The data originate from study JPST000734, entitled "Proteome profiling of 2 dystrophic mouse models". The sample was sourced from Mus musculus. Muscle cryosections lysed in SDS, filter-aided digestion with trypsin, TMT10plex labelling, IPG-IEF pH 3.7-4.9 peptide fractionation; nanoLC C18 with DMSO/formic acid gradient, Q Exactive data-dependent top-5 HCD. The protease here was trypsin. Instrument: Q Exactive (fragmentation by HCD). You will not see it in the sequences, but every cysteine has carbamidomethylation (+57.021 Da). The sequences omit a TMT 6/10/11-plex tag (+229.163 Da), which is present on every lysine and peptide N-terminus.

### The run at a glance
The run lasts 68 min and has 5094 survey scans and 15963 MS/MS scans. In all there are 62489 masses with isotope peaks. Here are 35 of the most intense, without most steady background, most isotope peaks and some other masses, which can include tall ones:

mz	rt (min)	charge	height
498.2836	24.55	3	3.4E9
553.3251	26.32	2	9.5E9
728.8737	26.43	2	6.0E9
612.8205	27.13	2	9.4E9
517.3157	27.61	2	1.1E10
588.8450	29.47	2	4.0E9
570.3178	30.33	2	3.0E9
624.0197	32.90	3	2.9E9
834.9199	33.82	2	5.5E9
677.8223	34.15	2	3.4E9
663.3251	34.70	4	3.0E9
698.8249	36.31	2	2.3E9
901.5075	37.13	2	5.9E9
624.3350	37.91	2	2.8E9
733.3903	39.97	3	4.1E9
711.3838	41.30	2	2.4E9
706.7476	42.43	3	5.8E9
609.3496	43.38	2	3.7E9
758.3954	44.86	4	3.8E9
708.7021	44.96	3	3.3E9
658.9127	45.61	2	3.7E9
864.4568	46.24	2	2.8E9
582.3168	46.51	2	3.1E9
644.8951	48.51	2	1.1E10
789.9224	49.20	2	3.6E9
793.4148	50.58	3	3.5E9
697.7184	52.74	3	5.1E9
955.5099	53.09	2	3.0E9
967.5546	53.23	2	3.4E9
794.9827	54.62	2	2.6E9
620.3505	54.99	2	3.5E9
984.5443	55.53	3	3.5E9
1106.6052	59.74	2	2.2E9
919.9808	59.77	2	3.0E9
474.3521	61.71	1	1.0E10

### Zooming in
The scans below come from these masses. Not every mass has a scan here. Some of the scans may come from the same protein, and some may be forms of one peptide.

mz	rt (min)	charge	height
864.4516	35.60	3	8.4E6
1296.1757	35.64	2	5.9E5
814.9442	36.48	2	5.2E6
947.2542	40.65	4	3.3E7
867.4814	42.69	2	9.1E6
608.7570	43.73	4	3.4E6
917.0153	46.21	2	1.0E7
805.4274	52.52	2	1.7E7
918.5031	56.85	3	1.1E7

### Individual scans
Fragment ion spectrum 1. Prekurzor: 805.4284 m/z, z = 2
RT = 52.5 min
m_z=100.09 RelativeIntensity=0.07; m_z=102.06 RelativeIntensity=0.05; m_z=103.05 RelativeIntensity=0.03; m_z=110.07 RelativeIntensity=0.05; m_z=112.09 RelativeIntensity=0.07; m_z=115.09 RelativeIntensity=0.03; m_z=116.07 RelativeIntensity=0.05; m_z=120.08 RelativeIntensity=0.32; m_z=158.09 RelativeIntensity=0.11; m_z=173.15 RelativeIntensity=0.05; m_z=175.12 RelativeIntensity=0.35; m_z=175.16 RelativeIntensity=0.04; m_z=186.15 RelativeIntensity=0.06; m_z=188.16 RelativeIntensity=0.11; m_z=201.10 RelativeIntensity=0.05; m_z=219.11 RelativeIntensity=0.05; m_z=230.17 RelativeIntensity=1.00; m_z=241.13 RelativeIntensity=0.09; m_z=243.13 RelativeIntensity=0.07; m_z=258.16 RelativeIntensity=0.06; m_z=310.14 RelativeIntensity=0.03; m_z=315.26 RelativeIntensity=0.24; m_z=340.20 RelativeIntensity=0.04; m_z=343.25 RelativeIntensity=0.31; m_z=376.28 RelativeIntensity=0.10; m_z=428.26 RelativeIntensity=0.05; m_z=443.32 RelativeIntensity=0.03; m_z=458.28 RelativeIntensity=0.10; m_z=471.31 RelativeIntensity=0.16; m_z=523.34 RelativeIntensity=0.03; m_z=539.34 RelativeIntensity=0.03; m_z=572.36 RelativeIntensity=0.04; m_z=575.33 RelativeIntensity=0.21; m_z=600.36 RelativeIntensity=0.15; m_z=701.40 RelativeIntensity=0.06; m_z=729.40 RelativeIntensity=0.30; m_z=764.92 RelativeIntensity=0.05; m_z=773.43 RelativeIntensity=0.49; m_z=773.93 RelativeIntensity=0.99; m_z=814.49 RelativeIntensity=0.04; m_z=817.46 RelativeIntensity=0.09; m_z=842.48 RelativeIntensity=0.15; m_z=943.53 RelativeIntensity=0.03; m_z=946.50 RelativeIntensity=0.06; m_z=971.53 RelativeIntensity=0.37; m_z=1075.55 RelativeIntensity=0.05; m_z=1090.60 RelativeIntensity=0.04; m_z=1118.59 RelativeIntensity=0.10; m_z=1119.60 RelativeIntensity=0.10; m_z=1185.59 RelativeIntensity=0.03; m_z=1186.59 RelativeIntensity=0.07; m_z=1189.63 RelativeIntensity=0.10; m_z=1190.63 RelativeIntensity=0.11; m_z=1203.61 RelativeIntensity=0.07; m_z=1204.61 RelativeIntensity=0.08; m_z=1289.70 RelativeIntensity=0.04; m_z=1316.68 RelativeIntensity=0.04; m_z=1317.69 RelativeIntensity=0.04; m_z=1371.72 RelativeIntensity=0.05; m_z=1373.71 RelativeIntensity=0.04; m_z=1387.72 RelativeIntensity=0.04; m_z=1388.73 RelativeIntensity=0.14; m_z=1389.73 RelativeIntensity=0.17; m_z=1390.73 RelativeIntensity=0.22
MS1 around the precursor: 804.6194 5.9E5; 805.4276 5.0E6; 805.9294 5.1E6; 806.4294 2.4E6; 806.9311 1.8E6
What each peak is: 175.12 [y1 +R]; 343.25 [b1 +L]; 471.31 [b2 +Q]; 600.36 [b3 +E]; 729.40 [b4 +E]; 842.48 [b5 +L]; 971.53 [b6 +E]; 1118.59 [b7 +F]; 1189.63 [b8 +A]; 158.09 [y1-NH3]; 258.16 [y2-CH4SO]; 428.26 [y4-CH4SO]; 575.33 [y5-CH4SO]; 817.46 [y7-CH4SO]; 946.50 [y8-CH4SO]; 1075.55 [y9-CH4SO]; 1203.61 [y10-CH4SO]; 315.26 [a1]; 443.32 [a2]; 572.36 [a3]; 701.40 [a4]; 814.49 [a5]; 943.53 [a6]; 1090.60 [a7]; 773.43 [precursor-CH4SO++]; 102.06 [imm. E]; 112.09 [imm. R-NH3]; 120.08 [imm. F]; 230.17 [tag ion]; 1119.60 [b7 isotope]; 1190.63 [b8 isotope]; 1204.61 [y10-CH4SO isotope]
First choice: LQEELEFAVM(+15.99)R
Confidence: 0.99
From: Transforming, acidic coiled-coil containing protein 2 (Tacc2, E9Q8T1)

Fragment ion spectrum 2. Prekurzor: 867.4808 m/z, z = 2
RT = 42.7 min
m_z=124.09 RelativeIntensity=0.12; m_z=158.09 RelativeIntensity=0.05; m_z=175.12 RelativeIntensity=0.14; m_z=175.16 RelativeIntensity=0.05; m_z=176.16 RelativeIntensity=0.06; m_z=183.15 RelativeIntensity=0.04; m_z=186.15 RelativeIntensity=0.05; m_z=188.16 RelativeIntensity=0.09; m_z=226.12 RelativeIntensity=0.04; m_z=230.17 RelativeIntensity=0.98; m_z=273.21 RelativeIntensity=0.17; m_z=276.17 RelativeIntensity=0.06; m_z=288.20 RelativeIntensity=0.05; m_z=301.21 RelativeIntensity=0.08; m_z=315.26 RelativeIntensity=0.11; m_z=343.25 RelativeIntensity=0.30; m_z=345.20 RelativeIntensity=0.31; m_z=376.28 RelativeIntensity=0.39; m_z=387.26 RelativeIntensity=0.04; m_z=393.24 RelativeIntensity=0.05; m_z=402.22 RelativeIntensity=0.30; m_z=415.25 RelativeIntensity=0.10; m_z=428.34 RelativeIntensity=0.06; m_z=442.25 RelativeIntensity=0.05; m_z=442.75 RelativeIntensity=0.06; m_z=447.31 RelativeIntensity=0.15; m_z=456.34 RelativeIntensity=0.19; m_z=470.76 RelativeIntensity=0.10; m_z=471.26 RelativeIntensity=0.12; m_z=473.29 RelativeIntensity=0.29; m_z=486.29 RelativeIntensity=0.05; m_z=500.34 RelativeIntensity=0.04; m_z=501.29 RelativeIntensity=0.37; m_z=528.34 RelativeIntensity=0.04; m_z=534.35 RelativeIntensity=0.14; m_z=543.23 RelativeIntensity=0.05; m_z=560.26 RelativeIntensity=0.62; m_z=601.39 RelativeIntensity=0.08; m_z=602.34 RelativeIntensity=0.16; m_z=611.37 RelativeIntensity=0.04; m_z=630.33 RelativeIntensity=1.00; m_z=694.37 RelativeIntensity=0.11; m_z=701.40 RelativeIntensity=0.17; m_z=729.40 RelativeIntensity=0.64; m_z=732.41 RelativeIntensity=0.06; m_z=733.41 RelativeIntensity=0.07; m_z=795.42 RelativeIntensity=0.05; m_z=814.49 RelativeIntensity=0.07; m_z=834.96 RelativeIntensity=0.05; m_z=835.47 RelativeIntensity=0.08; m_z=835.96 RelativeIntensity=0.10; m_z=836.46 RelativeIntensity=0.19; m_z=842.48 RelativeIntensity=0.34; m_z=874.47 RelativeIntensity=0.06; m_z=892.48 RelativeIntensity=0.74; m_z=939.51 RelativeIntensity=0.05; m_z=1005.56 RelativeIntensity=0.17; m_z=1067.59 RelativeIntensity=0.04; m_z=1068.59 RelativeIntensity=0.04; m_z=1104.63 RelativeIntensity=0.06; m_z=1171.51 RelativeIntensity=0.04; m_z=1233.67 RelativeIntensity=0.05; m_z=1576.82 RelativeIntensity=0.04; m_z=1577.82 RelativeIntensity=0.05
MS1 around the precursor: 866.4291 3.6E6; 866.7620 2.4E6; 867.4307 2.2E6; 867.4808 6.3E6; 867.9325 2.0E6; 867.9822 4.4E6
What each peak is: 376.28 [y1 +K]; 447.31 [y2 +A]; 534.35 [y3 +S]; 694.37 [y4 +C]; 795.42 [y5 +T]; 892.48 [y6 +P]; 1005.56 [y7 +L]; 1104.63 [y8 +V]; 1233.67 [y9 +E]; 345.20 [b1 +D]; 402.22 [b2 +G]; 501.29 [b3 +V]; 630.33 [b4 +E]; 729.40 [b5 +V]; 842.48 [b6 +L]; 874.47 [y6-H2O]; 473.29 [a3]; 602.34 [a4]; 701.40 [a5]; 814.49 [a6]; 230.17 [tag ion]
First choice: DGVEVLPTCSAK
Confidence: 0.99
From: Transforming, acidic coiled-coil containing protein 2 (Tacc2, E9Q8T1)

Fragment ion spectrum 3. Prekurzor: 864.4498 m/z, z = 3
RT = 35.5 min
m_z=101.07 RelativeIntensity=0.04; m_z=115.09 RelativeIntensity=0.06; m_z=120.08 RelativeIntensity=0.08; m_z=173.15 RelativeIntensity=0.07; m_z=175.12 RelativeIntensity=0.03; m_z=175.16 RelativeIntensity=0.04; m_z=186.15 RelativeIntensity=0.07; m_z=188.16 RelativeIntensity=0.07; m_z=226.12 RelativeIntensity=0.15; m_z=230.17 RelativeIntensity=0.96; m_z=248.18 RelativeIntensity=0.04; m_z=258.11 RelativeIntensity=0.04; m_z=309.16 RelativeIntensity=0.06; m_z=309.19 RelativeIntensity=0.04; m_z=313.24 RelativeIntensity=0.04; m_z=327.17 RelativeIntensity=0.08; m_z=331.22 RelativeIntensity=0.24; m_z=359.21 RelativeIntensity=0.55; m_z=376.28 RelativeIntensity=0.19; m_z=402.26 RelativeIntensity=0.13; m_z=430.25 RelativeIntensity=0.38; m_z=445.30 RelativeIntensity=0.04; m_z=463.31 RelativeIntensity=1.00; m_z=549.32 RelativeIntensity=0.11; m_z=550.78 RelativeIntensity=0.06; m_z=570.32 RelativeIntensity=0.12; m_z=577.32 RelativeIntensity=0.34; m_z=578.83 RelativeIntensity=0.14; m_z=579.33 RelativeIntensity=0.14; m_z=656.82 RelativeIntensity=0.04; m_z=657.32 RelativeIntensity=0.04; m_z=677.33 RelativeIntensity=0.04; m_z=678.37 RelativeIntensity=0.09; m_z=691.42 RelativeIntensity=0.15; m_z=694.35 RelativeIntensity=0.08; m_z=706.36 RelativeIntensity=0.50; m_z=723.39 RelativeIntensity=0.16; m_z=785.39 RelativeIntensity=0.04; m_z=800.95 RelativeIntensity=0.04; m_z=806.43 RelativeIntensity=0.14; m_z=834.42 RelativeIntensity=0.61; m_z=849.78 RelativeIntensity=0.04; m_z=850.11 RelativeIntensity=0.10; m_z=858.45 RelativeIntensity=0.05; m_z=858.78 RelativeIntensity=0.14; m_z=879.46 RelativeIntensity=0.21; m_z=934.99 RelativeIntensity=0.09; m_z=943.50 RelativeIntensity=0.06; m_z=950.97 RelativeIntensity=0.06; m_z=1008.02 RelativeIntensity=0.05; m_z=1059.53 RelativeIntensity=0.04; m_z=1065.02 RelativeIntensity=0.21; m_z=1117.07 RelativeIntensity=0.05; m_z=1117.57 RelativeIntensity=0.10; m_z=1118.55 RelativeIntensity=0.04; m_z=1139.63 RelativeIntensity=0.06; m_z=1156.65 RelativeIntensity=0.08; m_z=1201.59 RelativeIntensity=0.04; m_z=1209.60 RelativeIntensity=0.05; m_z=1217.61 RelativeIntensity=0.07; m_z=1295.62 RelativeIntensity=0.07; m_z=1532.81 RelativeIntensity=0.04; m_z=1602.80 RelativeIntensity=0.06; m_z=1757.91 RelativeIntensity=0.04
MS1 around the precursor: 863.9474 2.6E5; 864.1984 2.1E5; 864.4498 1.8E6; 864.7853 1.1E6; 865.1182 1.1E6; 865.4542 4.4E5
What each peak is: 376.28 [y1 +K]; 463.31 [y2 +S]; 691.42 [y4 +LD]; 1156.65 [y8]; 578.83 [y8++]; 1532.81 [y12]; 1757.91 [y14 +PQ]; 879.46 [y14++]; 943.50 [y15++ +Q]; 1008.02 [y16++ +E]; 1117.07 [y18++ +AF]; 359.21 [b1 +E]; 430.25 [b2 +A]; 577.32 [b3 +F]; 706.36 [b4 +E]; 834.42 [b5 +Q]; 1059.53 [b7 +PQ]; 950.97 [b15++]; 1065.02 [b17++ +LD]; 445.30 [y2-H2O]; 1139.63 [y8-NH3]; 570.32 [y8-NH3++]; 934.99 [y15-NH3++]; 331.22 [a1]; 402.26 [a2]; 549.32 [a3]; 678.37 [a4]; 858.45 [precursor-H2O+++]; 858.78 [precursor-NH3+++]; 226.12 [internal-QP]; 258.11 [internal-EQ]; 309.16 [internal-PQT-H2O]; 327.17 [internal-PQT]; 694.35 [internal-PPRDLD]; 101.07 [imm. Q]; 120.08 [imm. F]; 230.17 [tag ion]; 579.33 [y8++ isotope]; 1117.57 [y18++ isotope]
First choice: EAFEQPQTSSTPPRDLDSK
Confidence: 0.99
From: Dual specificity mitogen-activated protein kinase kinase 6 (Map2k6, P70236)

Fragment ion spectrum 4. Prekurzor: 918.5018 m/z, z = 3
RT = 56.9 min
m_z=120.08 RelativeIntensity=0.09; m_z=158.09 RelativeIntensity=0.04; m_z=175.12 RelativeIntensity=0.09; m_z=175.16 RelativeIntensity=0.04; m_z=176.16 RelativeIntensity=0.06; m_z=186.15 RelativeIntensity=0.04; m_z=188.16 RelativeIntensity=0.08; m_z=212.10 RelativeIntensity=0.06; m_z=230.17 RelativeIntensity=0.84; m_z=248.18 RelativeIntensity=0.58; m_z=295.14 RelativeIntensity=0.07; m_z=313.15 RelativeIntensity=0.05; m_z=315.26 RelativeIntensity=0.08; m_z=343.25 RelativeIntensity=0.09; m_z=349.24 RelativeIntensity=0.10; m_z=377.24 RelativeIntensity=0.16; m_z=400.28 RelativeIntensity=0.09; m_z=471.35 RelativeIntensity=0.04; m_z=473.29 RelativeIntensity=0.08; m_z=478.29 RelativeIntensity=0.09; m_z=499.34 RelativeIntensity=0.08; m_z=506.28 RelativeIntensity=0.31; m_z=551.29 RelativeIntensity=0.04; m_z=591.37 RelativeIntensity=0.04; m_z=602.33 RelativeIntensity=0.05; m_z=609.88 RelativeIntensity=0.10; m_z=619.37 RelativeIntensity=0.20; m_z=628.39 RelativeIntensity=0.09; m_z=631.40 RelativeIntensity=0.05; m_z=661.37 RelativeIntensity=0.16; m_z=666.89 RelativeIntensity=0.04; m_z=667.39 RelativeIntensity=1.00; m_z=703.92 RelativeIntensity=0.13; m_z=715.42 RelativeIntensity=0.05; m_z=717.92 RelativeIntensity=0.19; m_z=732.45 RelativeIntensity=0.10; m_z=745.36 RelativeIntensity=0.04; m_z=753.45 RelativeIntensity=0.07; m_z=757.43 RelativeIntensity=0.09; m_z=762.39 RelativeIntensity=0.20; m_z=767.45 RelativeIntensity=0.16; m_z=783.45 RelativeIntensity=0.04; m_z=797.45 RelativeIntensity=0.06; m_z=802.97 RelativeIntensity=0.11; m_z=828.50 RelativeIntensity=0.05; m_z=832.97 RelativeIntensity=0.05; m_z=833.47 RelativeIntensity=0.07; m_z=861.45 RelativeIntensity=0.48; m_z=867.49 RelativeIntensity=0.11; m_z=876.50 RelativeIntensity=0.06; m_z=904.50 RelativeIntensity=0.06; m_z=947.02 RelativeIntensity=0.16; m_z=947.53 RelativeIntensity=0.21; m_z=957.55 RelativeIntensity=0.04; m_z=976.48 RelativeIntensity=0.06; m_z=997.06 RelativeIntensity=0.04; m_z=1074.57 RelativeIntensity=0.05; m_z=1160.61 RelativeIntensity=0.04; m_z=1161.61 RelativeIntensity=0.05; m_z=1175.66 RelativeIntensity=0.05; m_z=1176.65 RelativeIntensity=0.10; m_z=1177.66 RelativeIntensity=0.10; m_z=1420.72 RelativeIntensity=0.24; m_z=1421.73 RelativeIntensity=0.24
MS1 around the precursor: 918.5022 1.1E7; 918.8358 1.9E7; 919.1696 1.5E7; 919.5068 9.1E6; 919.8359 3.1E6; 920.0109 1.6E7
What each peak is: 175.12 [y1 +R]; 551.29 [y5]; 762.39 [y7 +PN]; 861.45 [y8 +V]; 976.48 [y9 +D]; 1160.61 [y11 +AL]; 1420.72 [y13 +PY]; 377.24 [b1 +F]; 506.28 [b2 +E]; 619.37 [b3 +L]; 732.45 [b4 +L]; 609.88 [b6++ +EK]; 667.39 [b7++ +D]; 797.45 [b9++ +PY]; 832.97 [b10++ +A]; 947.02 [b12++ +LD]; 158.09 [y1-NH3]; 745.36 [y7-NH3]; 349.24 [a1]; 478.29 [a2]; 591.37 [a3]; 212.10 [internal-PN]; 295.14 [internal-PNT-H2O]; 313.15 [internal-PNT]; 473.29 [internal-KD]; 602.33 [internal-EKD]; 715.42 [internal-LEKD]; 120.08 [imm. F]; 230.17 [tag ion]; 833.47 [b10++ isotope]; 947.53 [b12++ isotope]; 1161.61 [y11 isotope]; 1421.73 [y13 isotope]
First choice: FELLEKDPYALDVPNTAFGR
Confidence: 0.99
From: Melanoma inhibitory activity protein 2 (Mia2, Q91ZV0)

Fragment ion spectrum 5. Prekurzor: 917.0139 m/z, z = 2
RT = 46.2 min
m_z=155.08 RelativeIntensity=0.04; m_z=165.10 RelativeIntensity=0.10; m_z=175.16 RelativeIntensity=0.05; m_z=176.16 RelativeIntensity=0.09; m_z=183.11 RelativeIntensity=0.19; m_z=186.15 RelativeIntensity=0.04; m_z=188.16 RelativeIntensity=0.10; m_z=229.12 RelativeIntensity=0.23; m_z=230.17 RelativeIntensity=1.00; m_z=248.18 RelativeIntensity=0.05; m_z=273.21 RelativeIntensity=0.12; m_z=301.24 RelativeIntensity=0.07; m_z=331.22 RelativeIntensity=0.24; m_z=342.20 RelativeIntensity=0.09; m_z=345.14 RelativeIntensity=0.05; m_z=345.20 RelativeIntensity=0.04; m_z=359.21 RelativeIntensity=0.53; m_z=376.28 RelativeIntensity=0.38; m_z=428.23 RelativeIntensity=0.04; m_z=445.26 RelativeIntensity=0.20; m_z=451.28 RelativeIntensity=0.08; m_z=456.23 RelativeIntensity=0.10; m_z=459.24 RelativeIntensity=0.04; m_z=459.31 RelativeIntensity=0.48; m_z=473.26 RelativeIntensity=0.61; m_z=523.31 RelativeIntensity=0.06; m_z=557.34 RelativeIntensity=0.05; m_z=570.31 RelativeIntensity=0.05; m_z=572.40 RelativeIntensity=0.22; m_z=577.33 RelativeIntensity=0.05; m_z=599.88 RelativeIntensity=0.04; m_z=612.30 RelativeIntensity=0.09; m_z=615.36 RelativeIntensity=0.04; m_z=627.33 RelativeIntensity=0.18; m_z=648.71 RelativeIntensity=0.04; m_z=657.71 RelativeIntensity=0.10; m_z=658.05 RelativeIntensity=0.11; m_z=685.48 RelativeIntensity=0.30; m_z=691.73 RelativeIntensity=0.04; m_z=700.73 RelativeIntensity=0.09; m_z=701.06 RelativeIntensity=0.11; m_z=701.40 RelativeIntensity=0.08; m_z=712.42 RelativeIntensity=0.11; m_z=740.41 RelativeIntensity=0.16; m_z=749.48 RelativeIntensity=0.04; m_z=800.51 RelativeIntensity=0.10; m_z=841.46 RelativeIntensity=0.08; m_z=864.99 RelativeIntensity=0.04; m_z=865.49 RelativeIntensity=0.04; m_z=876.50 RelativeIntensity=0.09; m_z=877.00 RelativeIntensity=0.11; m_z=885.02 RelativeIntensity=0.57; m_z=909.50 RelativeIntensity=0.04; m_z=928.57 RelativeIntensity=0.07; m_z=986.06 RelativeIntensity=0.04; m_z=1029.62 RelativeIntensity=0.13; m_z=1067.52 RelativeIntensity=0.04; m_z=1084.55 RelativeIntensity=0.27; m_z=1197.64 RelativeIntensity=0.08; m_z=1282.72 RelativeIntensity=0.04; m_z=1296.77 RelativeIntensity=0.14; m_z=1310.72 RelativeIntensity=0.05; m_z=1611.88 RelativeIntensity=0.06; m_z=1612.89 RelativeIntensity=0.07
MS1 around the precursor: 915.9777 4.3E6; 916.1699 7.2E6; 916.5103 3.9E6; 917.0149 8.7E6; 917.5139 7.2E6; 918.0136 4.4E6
What each peak is: 376.28 [y1 +K]; 523.31 [y2 +M(+15.99)]; 749.48 [y4 +II]; 359.21 [b1 +E]; 473.26 [b2 +N]; 570.31 [b3 +P]; 627.33 [b4 +G]; 740.41 [b5 +L]; 841.46 [b6 +T]; 1084.55 [b8 +QD]; 1197.64 [b9 +I]; 1310.72 [b10 +I]; 459.31 [y2-CH4SO]; 572.40 [y3-CH4SO]; 685.48 [y4-CH4SO]; 800.51 [y5-CH4SO]; 928.57 [y6-CH4SO]; 1029.62 [y7-CH4SO]; 1296.77 [y10-CH4SO]; 456.23 [b2-NH3]; 1067.52 [b8-NH3]; 331.22 [a1]; 445.26 [a2]; 712.42 [a5]; 1282.72 [a10]; 885.02 [precursor-CH4SO++]; 342.20 [internal-DII]; 345.14 [internal-TQD]; 612.30 [internal-PGLTQD]; 230.17 [tag ion]
First choice: ENPGLTQDIIM(+15.99)K
Confidence: 0.99
From: Programmed cell death protein 10 (Pdcd10, Q8VE70)

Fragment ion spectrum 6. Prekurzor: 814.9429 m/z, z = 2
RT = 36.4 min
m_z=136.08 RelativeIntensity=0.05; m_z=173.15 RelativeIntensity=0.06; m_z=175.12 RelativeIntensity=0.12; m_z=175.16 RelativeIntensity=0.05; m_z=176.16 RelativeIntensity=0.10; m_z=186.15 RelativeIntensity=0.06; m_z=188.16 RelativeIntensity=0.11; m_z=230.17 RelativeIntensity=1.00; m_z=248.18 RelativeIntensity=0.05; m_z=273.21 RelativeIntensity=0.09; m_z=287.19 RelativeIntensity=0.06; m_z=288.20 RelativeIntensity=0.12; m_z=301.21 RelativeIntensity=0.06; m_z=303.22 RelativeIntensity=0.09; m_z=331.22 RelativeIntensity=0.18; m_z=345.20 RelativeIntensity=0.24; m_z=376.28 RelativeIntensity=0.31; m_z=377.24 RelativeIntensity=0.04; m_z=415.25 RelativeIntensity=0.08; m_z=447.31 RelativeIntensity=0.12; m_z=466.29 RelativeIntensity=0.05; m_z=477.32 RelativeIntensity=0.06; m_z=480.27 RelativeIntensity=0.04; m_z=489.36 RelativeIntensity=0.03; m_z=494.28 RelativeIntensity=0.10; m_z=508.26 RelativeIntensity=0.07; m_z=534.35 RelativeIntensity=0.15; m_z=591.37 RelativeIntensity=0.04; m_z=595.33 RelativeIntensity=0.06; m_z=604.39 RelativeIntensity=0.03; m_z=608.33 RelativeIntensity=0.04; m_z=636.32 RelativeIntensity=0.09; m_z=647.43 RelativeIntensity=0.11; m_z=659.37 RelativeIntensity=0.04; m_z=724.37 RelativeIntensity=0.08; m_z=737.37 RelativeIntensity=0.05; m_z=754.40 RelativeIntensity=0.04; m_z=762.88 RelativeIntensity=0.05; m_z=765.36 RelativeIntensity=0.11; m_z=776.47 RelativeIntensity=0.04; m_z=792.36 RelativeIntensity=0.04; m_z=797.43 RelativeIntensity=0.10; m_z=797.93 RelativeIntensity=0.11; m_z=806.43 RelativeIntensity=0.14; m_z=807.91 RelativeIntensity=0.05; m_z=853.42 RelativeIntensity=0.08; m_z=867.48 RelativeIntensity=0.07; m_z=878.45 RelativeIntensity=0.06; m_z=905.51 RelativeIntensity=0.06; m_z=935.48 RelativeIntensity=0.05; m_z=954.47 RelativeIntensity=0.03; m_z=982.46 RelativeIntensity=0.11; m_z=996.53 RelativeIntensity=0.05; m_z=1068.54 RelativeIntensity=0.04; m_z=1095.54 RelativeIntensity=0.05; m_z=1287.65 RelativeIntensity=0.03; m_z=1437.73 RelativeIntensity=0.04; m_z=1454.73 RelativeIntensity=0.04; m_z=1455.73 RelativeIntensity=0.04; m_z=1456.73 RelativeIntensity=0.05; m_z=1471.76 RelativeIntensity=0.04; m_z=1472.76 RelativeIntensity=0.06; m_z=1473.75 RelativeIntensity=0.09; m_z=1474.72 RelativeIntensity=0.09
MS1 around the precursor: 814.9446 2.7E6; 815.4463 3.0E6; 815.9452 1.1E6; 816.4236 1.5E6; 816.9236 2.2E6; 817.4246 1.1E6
What each peak is: 376.28 [y1 +K]; 447.31 [y2 +A]; 534.35 [y3 +S]; 647.43 [y4 +L]; 776.47 [y5 +E]; 905.51 [y6 +E]; 331.22 [b1 +T]; 494.28 [b2 +Y]; 595.33 [b3 +T]; 724.37 [b4 +E]; 853.42 [b5 +E]; 982.46 [b6 +E]; 1095.54 [b7 +L]; 303.22 [a1]; 466.29 [a2]; 806.43 [precursor-NH3++]; 136.08 [imm. Y]; 230.17 [tag ion]
First choice: TYTEEELSAK
Confidence: 0.99
From: [F-actin]-monooxygenase MICAL3 (Mical3, Q8CJ19)

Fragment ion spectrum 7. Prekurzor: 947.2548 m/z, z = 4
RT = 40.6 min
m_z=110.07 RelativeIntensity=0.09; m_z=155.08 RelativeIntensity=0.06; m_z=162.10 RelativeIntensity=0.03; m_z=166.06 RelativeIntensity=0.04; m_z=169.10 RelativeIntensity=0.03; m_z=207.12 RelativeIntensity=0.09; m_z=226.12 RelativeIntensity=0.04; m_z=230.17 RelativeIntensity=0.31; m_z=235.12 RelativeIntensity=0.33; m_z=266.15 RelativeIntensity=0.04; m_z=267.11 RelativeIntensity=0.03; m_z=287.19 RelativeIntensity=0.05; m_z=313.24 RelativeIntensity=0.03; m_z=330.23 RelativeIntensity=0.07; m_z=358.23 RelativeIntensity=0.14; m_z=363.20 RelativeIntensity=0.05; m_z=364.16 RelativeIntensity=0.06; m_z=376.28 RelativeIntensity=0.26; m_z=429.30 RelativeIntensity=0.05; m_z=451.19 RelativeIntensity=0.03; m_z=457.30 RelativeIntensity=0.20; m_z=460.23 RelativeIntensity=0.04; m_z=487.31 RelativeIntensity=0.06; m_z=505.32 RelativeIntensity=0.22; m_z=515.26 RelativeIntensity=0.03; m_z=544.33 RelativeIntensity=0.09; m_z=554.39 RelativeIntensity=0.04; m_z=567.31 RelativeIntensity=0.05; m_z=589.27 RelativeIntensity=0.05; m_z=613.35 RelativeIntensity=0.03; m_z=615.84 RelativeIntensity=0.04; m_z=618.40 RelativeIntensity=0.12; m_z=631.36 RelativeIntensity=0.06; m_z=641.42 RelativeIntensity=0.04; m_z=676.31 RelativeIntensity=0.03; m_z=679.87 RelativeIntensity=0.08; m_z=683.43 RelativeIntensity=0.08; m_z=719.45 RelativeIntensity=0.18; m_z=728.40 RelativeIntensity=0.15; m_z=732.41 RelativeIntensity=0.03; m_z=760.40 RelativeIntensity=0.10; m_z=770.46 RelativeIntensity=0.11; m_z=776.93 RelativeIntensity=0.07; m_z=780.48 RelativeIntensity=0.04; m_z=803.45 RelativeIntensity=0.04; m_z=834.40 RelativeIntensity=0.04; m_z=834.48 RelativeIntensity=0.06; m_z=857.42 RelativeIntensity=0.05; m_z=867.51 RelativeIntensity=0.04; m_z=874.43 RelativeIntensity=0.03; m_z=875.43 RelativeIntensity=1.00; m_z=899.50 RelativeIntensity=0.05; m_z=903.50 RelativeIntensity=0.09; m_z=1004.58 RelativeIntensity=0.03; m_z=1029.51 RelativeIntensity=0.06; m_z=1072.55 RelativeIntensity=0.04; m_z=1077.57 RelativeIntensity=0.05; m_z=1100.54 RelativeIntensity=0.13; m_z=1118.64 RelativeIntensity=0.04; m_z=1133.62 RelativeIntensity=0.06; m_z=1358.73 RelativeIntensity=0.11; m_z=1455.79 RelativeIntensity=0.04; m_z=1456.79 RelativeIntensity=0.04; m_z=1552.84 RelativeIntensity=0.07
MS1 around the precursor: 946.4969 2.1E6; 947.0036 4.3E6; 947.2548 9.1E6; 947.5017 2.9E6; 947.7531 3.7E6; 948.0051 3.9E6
What each peak is: 376.28 [y1 +K]; 505.32 [y2 +E]; 618.40 [y3 +L]; 719.45 [y4 +T]; 834.48 [y5 +D]; 1077.57 [y7 +EN]; 1358.73 [y10 +PAL]; 679.87 [y10++]; 1455.79 [y11 +P]; 728.40 [y11++]; 1552.84 [y12 +P]; 776.93 [y12++]; 287.19 [b1 +G]; 358.23 [b2 +A]; 457.30 [b3 +V]; 544.33 [b4 +S]; 631.36 [b5 +S]; 760.40 [b6 +E]; 875.43 [b7 +D]; 1029.51 [b9 +PG]; 1100.54 [b10 +A]; 487.31 [y2-H2O]; 613.35 [b5-H2O]; 857.42 [b7-H2O]; 330.23 [a2]; 429.30 [a3]; 732.41 [a6]; 1072.55 [a10]; 155.08 [internal-PG]; 169.10 [internal-AP]; 207.12 [internal-PH-CO]; 226.12 [internal-PGA]; 235.12 [internal-PH]; 266.15 [internal-PPA]; 267.11 [internal-HE]; 363.20 [internal-PPPA]; 364.16 [internal-PHE]; 451.19 [internal-PHES]; 460.23 [internal-PGAPH]; 554.39 [internal-PVK]; 589.27 [internal-PGAPHE]; 641.42 [internal-SPVK]; 683.43 [internal-PVKE]; 780.48 [internal-PVKEP]; 110.07 [imm. H]; 230.17 [tag ion]; 1456.79 [y11 isotope]
First choice: GAVSSEDPGAPHESPVKEPPPALENDTLEK picked at isotope +1
Confidence: 0.99
From: Transforming, acidic coiled-coil containing protein 2 (Tacc2, E9Q8T1)

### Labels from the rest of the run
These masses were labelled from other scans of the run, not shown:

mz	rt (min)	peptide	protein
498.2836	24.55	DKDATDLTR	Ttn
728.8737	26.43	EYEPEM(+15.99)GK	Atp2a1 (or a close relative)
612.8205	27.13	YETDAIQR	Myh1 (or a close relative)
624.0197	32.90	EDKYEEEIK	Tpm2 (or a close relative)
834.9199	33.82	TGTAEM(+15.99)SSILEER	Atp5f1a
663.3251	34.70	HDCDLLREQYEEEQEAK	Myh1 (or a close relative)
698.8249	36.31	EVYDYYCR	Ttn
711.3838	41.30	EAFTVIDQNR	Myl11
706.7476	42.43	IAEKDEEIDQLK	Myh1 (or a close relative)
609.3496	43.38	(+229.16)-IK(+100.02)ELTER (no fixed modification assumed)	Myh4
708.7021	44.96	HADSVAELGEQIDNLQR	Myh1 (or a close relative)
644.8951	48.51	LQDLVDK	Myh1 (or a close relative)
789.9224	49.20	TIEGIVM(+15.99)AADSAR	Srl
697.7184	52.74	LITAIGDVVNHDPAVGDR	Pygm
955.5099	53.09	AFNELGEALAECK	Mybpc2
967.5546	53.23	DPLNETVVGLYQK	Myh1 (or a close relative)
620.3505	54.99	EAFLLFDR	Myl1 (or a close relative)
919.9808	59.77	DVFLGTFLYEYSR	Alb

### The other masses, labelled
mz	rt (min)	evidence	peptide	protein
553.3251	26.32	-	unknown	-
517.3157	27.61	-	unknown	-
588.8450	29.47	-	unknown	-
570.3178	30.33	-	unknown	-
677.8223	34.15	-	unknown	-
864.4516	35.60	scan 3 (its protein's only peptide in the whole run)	EAFEQPQTSSTPPRDLDSK	Map2k6 (rests on one peptide)
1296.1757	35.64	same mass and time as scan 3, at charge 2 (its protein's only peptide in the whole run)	EAFEQPQTSSTPPRDLDSK	Map2k6 (rests on one peptide)
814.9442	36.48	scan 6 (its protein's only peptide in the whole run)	TYTEEELSAK	Mical3 (rests on one peptide)
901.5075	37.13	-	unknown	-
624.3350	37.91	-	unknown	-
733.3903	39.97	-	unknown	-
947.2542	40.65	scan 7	GAVSSEDPGAPHESPVKEPPPALENDTLEK picked at isotope +1	Tacc2
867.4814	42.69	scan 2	DGVEVLPTCSAK	Tacc2
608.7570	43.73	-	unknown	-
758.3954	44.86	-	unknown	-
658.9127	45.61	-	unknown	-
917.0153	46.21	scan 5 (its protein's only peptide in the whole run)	ENPGLTQDIIM(+15.99)K	Pdcd10 (rests on one peptide)
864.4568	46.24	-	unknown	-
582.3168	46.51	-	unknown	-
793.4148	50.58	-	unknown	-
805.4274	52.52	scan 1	LQEELEFAVM(+15.99)R	Tacc2
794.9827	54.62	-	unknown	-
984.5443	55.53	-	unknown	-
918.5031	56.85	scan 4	FELLEKDPYALDVPNTAFGR	Mia2
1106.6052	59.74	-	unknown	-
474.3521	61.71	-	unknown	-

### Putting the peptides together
- Scans 1, 2 and 7: 3 peptides of Transforming, acidic coiled-coil containing protein 2 (Tacc2, E9Q8T1). These scans cover residues 272-283, 1191-1220 and 2609-2619 of its 2879 residues.